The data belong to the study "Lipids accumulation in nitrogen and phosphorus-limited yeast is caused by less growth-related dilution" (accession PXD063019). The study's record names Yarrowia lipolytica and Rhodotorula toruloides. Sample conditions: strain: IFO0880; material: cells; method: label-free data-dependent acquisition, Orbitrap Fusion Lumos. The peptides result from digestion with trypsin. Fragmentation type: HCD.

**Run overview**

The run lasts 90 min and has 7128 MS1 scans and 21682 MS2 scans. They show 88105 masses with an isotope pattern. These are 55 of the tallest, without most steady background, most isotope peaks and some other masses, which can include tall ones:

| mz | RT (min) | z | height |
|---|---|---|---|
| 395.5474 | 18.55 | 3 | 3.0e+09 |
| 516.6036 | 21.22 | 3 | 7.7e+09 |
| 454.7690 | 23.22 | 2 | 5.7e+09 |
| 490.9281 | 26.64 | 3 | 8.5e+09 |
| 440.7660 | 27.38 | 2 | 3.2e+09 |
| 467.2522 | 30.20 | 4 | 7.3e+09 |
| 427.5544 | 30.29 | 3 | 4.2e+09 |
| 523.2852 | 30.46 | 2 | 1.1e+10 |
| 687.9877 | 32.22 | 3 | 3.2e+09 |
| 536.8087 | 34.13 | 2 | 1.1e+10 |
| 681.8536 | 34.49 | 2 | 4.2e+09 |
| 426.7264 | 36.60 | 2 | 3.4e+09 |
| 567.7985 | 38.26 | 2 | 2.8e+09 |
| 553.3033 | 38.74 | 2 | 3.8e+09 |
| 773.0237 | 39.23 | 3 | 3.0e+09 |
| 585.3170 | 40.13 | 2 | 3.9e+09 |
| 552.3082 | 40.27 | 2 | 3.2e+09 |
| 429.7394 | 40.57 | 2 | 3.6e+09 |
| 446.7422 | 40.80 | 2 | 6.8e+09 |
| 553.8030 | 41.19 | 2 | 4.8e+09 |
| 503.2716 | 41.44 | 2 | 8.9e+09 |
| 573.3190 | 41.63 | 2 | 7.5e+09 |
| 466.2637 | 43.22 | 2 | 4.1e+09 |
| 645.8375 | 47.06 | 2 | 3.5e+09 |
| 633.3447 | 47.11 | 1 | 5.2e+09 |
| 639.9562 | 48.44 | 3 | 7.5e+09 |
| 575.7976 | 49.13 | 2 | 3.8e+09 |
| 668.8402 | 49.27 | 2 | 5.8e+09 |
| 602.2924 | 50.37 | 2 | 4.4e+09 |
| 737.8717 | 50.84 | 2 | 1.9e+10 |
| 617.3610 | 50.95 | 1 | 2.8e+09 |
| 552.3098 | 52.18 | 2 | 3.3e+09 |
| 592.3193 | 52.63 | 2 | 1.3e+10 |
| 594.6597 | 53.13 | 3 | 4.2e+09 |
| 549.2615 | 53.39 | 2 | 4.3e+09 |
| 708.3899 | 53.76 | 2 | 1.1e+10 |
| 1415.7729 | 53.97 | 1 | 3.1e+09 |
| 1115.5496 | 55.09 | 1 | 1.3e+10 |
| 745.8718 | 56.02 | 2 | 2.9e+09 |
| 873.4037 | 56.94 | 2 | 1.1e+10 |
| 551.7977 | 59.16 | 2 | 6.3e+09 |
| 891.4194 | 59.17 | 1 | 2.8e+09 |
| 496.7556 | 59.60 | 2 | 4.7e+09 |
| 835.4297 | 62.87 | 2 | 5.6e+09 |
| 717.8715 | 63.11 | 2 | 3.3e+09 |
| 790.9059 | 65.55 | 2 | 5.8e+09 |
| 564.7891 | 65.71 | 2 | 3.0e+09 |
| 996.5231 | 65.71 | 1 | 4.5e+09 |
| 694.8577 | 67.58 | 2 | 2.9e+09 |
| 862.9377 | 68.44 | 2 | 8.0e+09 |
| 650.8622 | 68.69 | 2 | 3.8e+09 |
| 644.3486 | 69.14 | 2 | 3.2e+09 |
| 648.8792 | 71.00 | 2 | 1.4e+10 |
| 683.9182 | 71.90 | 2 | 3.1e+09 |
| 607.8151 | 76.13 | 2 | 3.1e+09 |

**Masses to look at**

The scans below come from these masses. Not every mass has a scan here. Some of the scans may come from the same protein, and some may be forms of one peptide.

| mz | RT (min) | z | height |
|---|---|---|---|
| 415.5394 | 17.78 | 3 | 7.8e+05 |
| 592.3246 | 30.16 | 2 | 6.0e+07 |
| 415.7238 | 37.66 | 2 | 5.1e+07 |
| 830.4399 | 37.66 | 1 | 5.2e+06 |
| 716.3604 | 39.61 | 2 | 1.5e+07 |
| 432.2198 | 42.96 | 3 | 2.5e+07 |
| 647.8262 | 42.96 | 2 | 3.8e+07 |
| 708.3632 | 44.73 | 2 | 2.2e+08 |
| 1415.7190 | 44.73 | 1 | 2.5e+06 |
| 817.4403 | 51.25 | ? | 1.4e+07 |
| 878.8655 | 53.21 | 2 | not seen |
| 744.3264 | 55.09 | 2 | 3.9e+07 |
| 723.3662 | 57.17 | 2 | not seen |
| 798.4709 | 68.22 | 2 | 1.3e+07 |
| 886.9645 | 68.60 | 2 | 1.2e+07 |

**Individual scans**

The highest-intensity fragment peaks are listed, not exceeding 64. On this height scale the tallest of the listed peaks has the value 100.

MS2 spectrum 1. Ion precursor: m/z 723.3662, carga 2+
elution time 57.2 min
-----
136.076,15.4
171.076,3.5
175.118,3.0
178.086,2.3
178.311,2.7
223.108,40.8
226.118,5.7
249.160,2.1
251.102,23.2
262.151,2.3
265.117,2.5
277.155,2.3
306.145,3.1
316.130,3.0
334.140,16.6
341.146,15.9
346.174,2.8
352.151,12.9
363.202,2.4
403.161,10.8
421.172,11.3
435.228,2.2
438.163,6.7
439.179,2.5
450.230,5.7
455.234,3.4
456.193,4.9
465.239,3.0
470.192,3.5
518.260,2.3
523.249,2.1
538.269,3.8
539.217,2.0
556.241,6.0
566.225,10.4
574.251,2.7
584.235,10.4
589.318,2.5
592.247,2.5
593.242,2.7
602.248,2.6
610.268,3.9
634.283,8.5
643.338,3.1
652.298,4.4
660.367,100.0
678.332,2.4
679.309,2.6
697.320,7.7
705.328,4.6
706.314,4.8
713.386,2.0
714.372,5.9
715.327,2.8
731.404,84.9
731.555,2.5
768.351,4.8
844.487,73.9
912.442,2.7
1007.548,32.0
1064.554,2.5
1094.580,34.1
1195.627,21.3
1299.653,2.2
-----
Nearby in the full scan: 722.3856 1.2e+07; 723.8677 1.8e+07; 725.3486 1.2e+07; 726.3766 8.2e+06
Leading candidate: SYTSYLAPISTSR
Certainty: very strong, 99%
From: Protein arginine N-methyltransferase (FGENESH: predicted gene_1.567, A0A0K3CC19)
Fragment assignments:
mz,ion
175.118,y1
262.151,y2
363.202,y3
450.230,y4
660.367,y6
731.404,y7
844.487,y8
1007.548,y9
1094.580,y10
1195.627,y11
251.102,b2
352.151,b3
439.179,b4
602.248,b5
715.327,b6
346.174,y3-NH3
643.338,y6-NH3
713.386,y7-H2O
589.318,y11-H2O++
334.140,b3-H2O
421.172,b4-H2O
584.235,b5-H2O
697.320,b6-H2O
768.351,b7-H2O
223.108,a2
574.251,a5
714.372,prec-H2O++
249.160,int(YL-CO)
265.117,int(YT)
277.155,int(YL)
136.076,imm. Y

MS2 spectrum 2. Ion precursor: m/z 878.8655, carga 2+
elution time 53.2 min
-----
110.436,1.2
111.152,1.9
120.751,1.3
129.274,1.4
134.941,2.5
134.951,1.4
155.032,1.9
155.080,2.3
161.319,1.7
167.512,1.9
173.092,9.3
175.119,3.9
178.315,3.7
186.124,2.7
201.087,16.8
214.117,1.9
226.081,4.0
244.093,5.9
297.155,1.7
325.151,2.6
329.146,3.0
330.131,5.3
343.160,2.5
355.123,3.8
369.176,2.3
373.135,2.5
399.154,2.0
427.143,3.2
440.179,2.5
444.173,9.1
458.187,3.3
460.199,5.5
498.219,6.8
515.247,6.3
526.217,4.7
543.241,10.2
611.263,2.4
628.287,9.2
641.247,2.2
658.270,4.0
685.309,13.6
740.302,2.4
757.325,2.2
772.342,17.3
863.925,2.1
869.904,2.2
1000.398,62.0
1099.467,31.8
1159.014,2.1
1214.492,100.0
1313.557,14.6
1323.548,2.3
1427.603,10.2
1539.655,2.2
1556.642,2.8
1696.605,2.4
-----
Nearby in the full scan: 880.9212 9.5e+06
Leading candidate: AEENVDVC(+125.05)SGPAGC(+125.05)R
Certainty: very strong, 99%
From: Proteophosphoglycan 5 (AAT19DRAFT_10335, A0A2T0A0E3)
Fragment assignments:
mz,ion
175.119,y1
460.199,y3
628.287,y5
685.309,y6
772.342,y7
1000.398,y8
1099.467,y9
1214.492,y10
1313.557,y11
1427.603,y12
1556.642,y13
201.087,b2
330.131,b3
444.173,b4
543.241,b5
658.270,b6
611.263,y5-NH3
427.143,b4-NH3
526.217,b5-NH3
641.247,b6-NH3
173.092,a2
515.247,a5
155.080,int(GP)
186.124,int(NV-CO)
214.117,int(NV)
226.081,int(EN-H2O)
244.093,int(EN)
325.151,int(ENV-H2O)
329.146,int(NVD)
343.160,int(ENV)
355.123,int(EEN-H2O)
373.135,int(EEN)
458.187,int(ENVD)

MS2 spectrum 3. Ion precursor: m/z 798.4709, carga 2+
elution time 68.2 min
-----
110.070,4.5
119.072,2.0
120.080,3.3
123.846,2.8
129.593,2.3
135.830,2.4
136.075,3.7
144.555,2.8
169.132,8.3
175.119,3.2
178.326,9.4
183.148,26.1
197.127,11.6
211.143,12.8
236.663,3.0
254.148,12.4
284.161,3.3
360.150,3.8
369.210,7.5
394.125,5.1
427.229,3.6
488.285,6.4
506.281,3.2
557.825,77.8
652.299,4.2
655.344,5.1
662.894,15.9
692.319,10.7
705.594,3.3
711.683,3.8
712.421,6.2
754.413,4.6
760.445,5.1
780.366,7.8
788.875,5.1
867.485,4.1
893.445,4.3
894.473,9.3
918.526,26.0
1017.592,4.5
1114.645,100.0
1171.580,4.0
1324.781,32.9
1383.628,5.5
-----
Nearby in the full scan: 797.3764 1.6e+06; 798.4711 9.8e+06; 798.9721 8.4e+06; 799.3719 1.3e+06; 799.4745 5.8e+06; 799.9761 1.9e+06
Leading candidate: no confident match

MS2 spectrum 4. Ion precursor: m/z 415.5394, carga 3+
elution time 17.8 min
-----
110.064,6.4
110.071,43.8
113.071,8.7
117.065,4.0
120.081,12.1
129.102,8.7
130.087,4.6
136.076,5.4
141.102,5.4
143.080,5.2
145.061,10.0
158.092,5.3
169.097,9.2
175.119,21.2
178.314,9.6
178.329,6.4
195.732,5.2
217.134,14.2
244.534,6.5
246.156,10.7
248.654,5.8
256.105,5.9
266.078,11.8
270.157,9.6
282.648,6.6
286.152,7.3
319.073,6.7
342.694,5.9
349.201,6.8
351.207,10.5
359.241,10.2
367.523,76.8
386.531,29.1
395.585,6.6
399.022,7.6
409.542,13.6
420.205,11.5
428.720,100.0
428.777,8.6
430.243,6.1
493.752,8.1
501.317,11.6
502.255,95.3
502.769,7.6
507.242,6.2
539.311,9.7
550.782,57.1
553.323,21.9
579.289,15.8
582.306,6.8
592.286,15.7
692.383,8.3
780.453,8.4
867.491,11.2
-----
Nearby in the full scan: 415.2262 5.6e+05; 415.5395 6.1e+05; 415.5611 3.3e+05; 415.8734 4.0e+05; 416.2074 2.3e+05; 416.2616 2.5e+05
Leading candidate: no peptide assigned

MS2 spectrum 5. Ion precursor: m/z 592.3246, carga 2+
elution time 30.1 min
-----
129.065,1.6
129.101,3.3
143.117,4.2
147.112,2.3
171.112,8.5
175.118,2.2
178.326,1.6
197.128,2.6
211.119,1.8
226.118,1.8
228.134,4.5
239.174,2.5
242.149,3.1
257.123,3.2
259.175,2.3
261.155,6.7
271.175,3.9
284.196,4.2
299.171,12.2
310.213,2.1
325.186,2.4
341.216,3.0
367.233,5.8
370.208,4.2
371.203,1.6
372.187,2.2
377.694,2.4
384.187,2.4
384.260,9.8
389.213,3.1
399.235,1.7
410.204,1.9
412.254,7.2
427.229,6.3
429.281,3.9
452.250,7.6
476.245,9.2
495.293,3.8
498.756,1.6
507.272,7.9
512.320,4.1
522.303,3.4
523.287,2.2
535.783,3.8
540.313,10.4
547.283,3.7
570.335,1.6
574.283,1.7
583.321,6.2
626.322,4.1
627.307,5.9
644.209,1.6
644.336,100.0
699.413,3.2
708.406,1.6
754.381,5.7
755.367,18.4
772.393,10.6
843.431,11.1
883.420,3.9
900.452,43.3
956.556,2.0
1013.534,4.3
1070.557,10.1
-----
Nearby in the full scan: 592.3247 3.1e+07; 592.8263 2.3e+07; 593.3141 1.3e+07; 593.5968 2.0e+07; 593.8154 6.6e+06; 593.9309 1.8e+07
Leading candidate: LGLGAQPASQNK
Certainty: very strong, 99%
From: Proteophosphoglycan 5 (AAT19DRAFT_10335, A0A2T0A0E3)
Fragment assignments:
mz,ion
147.112,y1
261.155,y2
389.213,y3
476.245,y4
547.283,y5
644.336,y6
772.393,y7
843.431,y8
900.452,y9
1013.534,y10
507.272,y10++
1070.557,y11
535.783,y11++
171.112,b2
284.196,b3
341.216,b4
412.254,b5
540.313,b6
708.406,b8
129.101,y1-H2O
371.203,y3-H2O
372.187,y3-NH3
626.322,y6-H2O
627.307,y6-NH3
754.381,y7-H2O
755.367,y7-NH3
377.694,y7-H2O++
883.420,y9-NH3
498.756,y10-NH3++
522.303,b6-H2O
523.287,b6-NH3
143.117,a2
384.260,a5
512.320,a6
583.321,prec-H2O++
129.065,int(GA)
226.118,int(QP)
228.134,int(GLG)
242.149,int(LGA)
257.123,int(GAQ)
299.171,int(GLGA)
370.208,int(LGAQ)
384.187,int(QPAS)

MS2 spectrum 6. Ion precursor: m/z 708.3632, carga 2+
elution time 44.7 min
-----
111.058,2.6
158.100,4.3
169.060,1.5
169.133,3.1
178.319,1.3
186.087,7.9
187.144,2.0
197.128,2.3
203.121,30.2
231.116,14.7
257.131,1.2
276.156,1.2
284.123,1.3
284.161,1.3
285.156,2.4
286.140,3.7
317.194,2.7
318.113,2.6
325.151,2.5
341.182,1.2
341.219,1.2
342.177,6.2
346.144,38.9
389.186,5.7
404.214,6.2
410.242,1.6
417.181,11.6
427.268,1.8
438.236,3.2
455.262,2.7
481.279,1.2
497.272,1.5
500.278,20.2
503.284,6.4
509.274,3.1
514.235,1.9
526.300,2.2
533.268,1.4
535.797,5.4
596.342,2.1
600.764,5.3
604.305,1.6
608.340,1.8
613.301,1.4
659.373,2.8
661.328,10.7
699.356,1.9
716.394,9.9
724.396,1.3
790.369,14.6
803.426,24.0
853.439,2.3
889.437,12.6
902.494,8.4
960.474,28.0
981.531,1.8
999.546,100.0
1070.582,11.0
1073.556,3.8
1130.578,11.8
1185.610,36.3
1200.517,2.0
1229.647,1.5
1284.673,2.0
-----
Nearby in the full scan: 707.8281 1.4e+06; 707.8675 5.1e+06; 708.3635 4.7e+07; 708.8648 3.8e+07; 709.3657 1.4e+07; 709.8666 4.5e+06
Leading candidate: MVDAPVSGGVVGAEK
Certainty: very strong, 99%
From: 3-hydroxyisobutyrate dehydrogenase (FGENESH: predicted gene_4.168, A0A0K3CH66)
Fragment assignments:
mz,ion
276.156,y2
404.214,y4
503.284,y5
659.373,y7
716.394,y8
803.426,y9
902.494,y10
999.546,y11
500.278,y11++
1070.582,y12
535.797,y12++
1185.610,y13
1284.673,y14
231.116,b2
346.144,b3
417.181,b4
514.235,b5
613.301,b6
981.531,y11-H2O
203.121,a2
389.186,a4
699.356,prec-H2O++
169.133,int(PV-CO)
197.128,int(PV)
284.123,int(DAP)
284.161,int(PVS)
286.140,int(VDA)
341.182,int(PVSG)
497.272,int(PVSGGV)
Probable co-eluting peptide: ANVGIAVEGATDAAR, charge 2, m/z 707.87; its peaks: b2 186.087, b3 285.156, y3 317.194, b4 342.177, b5 455.262, b6 526.300, y5 533.268, y6 604.305, y7 661.328, y8 790.369, y9 889.437, y10 960.474, y11 1073.556, y12 1130.578, y13 1229.647

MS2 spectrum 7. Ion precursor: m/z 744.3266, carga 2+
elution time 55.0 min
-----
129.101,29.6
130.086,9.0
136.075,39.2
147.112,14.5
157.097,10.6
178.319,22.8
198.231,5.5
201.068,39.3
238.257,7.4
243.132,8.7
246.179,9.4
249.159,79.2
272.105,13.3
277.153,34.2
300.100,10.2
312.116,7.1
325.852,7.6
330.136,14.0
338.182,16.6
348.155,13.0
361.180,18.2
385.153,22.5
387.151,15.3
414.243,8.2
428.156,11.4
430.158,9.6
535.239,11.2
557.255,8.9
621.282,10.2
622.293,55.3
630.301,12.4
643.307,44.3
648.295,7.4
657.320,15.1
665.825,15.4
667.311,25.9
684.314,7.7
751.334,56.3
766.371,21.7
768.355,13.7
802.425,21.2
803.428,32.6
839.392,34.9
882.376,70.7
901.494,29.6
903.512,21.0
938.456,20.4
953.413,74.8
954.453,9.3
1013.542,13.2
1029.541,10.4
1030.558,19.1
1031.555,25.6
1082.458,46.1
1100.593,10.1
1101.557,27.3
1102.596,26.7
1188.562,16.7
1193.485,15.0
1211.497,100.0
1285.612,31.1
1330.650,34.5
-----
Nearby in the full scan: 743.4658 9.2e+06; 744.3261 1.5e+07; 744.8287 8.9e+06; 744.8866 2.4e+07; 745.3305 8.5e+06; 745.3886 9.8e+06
Leading candidate: YLEEAMEGGFGER
Certainty: very strong, 99%
From: 3-hydroxyisobutyrate dehydrogenase (FGENESH: predicted gene_4.168, A0A0K3CH66)
Fragment assignments:
mz,ion
361.180,y3
622.293,y6
751.334,y7
882.376,y8
953.413,y9
1082.458,y10
1211.497,y11
277.153,b2
535.239,b4
1193.485,y11-H2O
249.159,a2
243.132,int(LE)
136.075,imm. Y

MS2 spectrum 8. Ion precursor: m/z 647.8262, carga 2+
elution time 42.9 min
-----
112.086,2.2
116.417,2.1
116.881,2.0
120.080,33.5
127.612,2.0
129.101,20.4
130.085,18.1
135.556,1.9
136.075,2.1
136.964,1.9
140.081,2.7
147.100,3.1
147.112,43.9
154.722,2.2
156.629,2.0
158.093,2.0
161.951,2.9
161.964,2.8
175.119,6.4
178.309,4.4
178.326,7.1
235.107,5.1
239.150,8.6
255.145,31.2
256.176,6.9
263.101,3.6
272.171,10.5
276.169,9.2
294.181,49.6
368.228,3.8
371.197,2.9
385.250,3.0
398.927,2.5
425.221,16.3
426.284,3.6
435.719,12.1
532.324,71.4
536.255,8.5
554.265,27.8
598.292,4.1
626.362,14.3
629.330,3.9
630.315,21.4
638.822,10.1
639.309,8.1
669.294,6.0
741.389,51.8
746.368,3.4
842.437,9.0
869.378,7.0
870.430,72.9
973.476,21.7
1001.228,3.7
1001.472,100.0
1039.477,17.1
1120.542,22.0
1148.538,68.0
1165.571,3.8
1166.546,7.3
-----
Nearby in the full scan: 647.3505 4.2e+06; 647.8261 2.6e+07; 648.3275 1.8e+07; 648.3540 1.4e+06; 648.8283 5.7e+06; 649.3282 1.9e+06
Leading candidate: VRGIAEDEMFK
Certainty: very strong, 99%
From: Ribosome biogenesis protein NSA2 homolog (Rt10032_c04g1974, A0A511KC60)
Fragment assignments:
mz,ion
147.112,y1
294.181,y2
425.221,y3
554.265,y4
669.294,y5
869.378,y7
1039.477,y9
598.292,y10++
256.176,b2
426.284,b4
626.362,b6
741.389,b7
371.197,b7++
870.430,b8
435.719,b8++
1001.472,b9
1148.538,b10
129.101,y1-H2O
130.085,y1-NH3
276.169,y2-H2O
536.255,y4-H2O
239.150,b2-NH3
842.437,a8
973.476,a9
1120.542,a10
638.822,prec-H2O++
639.309,prec-NH3++
112.086,imm. R-NH3
120.080,imm. F

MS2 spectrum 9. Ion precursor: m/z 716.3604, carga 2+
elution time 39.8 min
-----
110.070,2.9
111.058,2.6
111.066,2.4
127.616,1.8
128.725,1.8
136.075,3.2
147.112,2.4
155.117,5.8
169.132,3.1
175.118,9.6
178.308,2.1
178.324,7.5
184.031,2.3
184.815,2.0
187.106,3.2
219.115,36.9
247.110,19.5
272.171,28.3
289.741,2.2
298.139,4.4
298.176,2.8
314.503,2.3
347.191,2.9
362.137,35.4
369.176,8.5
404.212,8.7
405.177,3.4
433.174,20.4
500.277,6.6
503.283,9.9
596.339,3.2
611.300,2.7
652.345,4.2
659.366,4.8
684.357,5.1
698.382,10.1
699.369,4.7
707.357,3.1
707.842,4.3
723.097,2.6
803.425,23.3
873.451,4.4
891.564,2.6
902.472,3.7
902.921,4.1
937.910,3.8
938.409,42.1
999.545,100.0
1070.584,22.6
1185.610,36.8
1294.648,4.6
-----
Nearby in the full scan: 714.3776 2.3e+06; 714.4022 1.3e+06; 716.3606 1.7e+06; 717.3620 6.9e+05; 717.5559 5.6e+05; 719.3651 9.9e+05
Compared with scan 6, the neutral mass is about 15.99 Da heavier. Shared peaks include that scan's y4, y5, y7, y9, y11, y11++, y12 and y13. Shifted by that mass: scan 6's b2 to 247.110, b3 to 362.137, b4 to 433.174.
Leading candidate: M(+15.99)VDAPVSGGVVGAEK
Certainty: very strong, 99%
From: 3-hydroxyisobutyrate dehydrogenase (FGENESH: predicted gene_4.168, A0A0K3CH66)
Fragment assignments:
mz,ion
147.112,y1
347.191,y3
404.212,y4
503.283,y5
659.366,y7
803.425,y9
999.545,y11
500.277,y11++
1070.584,y12
1185.610,y13
247.110,b2
362.137,b3
433.174,b4
698.382,y8-H2O
699.369,y8-NH3
298.139,b3-CH4SO
369.176,b4-CH4SO
219.115,a2
405.177,a4
684.357,prec-CH4SO++
707.357,prec-H2O++
707.842,prec-NH3++
187.106,int(VS)

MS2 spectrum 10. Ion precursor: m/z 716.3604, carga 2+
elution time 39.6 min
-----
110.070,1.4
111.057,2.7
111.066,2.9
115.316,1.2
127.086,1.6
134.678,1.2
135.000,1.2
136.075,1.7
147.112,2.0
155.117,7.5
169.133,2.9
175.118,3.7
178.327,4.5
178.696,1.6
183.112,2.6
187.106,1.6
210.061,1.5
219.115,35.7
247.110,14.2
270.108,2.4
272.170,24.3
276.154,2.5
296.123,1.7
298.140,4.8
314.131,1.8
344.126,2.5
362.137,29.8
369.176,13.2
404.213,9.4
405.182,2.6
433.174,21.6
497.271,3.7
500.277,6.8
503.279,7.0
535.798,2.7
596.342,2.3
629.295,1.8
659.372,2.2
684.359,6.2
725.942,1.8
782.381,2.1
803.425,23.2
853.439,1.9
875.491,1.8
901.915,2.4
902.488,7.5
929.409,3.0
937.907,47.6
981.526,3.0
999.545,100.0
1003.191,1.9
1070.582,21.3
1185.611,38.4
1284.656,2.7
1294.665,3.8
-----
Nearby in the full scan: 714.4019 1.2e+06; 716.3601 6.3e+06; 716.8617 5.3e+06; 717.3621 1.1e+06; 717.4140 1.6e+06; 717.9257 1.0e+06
The same precursor as scan 9 and at about the same time. Recurring here: scan 9's y4, y5, y7, y9, y11, y11++, y12 and y13.
Leading candidate: M(+15.99)VDAPVSGGVVGAEK
Certainty: very strong, 99%
From: 3-hydroxyisobutyrate dehydrogenase (FGENESH: predicted gene_4.168, A0A0K3CH66)
Fragment assignments:
mz,ion
147.112,y1
276.154,y2
404.213,y4
503.279,y5
659.372,y7
803.425,y9
902.488,y10
999.545,y11
500.277,y11++
1070.582,y12
535.798,y12++
1185.611,y13
247.110,b2
362.137,b3
433.174,b4
629.295,b6
981.526,y11-H2O
183.112,b2-CH4SO
298.140,b3-CH4SO
344.126,b3-H2O
369.176,b4-CH4SO
219.115,a2
405.182,a4
684.359,prec-CH4SO++
187.106,int(VS)
497.271,int(PVSGGV)

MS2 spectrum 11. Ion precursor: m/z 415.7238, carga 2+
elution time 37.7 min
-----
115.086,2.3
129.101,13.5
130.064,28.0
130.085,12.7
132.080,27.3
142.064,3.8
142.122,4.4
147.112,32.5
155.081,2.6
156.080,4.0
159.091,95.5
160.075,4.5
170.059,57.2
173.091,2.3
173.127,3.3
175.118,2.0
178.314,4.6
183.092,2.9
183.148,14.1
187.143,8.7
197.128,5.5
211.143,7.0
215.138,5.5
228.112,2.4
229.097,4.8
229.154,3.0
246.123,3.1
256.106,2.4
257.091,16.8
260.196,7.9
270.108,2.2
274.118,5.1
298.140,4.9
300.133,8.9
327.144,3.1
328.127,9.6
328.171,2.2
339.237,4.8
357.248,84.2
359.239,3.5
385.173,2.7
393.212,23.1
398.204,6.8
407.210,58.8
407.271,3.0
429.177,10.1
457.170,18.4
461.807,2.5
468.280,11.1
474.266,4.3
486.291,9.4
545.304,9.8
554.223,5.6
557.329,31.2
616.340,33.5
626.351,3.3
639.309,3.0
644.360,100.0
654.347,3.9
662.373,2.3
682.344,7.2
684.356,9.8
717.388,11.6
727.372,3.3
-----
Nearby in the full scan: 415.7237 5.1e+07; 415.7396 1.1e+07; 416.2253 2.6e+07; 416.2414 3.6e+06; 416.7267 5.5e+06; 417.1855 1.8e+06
Leading candidate: WSAEPLK
Certainty: very strong, 99%
From: Protein arginine N-methyltransferase (FGENESH: predicted gene_1.567, A0A0K3CC19)
Fragment assignments:
mz,ion
147.112,y1
260.196,y2
357.248,y3
486.291,y4
557.329,y5
644.360,y6
274.118,b2
129.101,y1-H2O
130.085,y1-NH3
339.237,y3-H2O
468.280,y4-H2O
626.351,y6-H2O
256.106,b2-H2O
327.144,b3-H2O
246.123,a2
407.210,prec-NH3++
183.148,int(PL-CO)
211.143,int(PL)
298.140,int(AEP)
385.173,int(SAEP)
159.091,imm. W
Probable co-eluting peptide: LTAADLAR, charge 2, m/z 415.74; its peaks: y1 175.118, b2 215.138, y3 359.239, y4 474.266, y5 545.304, y6 616.340, y7 717.388

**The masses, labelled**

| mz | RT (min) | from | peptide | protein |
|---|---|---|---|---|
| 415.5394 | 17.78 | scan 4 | no label | - |
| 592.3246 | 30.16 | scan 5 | LGLGAQPASQNK | Proteophosphoglycan 5 (A0A2T0A0E3) |
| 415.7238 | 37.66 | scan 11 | WSAEPLK | Protein arginine N-methyltransferase (A0A0K3CC19) |
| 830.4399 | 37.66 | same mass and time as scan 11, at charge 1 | WSAEPLK | Protein arginine N-methyltransferase (A0A0K3CC19) |
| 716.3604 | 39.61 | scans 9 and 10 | M(+15.99)VDAPVSGGVVGAEK | 3-hydroxyisobutyrate dehydrogenase (A0A0K3CH66) |
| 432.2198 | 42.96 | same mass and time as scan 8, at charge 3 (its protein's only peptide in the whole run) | VRGIAEDEMFK | Ribosome biogenesis protein NSA2 homolog (A0A511KC60) (rests on one peptide) |
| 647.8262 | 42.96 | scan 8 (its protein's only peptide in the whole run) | VRGIAEDEMFK | Ribosome biogenesis protein NSA2 homolog (A0A511KC60) (rests on one peptide) |
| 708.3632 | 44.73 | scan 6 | MVDAPVSGGVVGAEK | 3-hydroxyisobutyrate dehydrogenase (A0A0K3CH66) |
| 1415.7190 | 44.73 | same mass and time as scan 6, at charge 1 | MVDAPVSGGVVGAEK | 3-hydroxyisobutyrate dehydrogenase (A0A0K3CH66) |
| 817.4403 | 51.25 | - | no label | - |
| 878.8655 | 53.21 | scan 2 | AEENVDVC(+125.05)SGPAGC(+125.05)R | Proteophosphoglycan 5 (A0A2T0A0E3) |
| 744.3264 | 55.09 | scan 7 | YLEEAMEGGFGER | 3-hydroxyisobutyrate dehydrogenase (A0A0K3CH66) |
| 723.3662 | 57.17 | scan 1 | SYTSYLAPISTSR | Protein arginine N-methyltransferase (A0A0K3CC19) |
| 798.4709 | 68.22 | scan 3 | no label | - |
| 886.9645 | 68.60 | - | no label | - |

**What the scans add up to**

- Scans 1 and 11: 2 peptides of Protein arginine N-methyltransferase (FGENESH: predicted gene_1.567, A0A0K3CC19). These scans cover residues 309-315 and 552-564 of its 836 residues.
- Scans 2 and 5: 2 peptides of Proteophosphoglycan 5 (AAT19DRAFT_10335, A0A2T0A0E3). These scans cover residues 83-94 and 534-548 of its 964 residues.
- Scans 6, 7, 9 and 10: 2 peptides of 3-hydroxyisobutyrate dehydrogenase (FGENESH: predicted gene_4.168, A0A0K3CH66). These scans cover residues 162-176 and 383-395 of its 404 residues.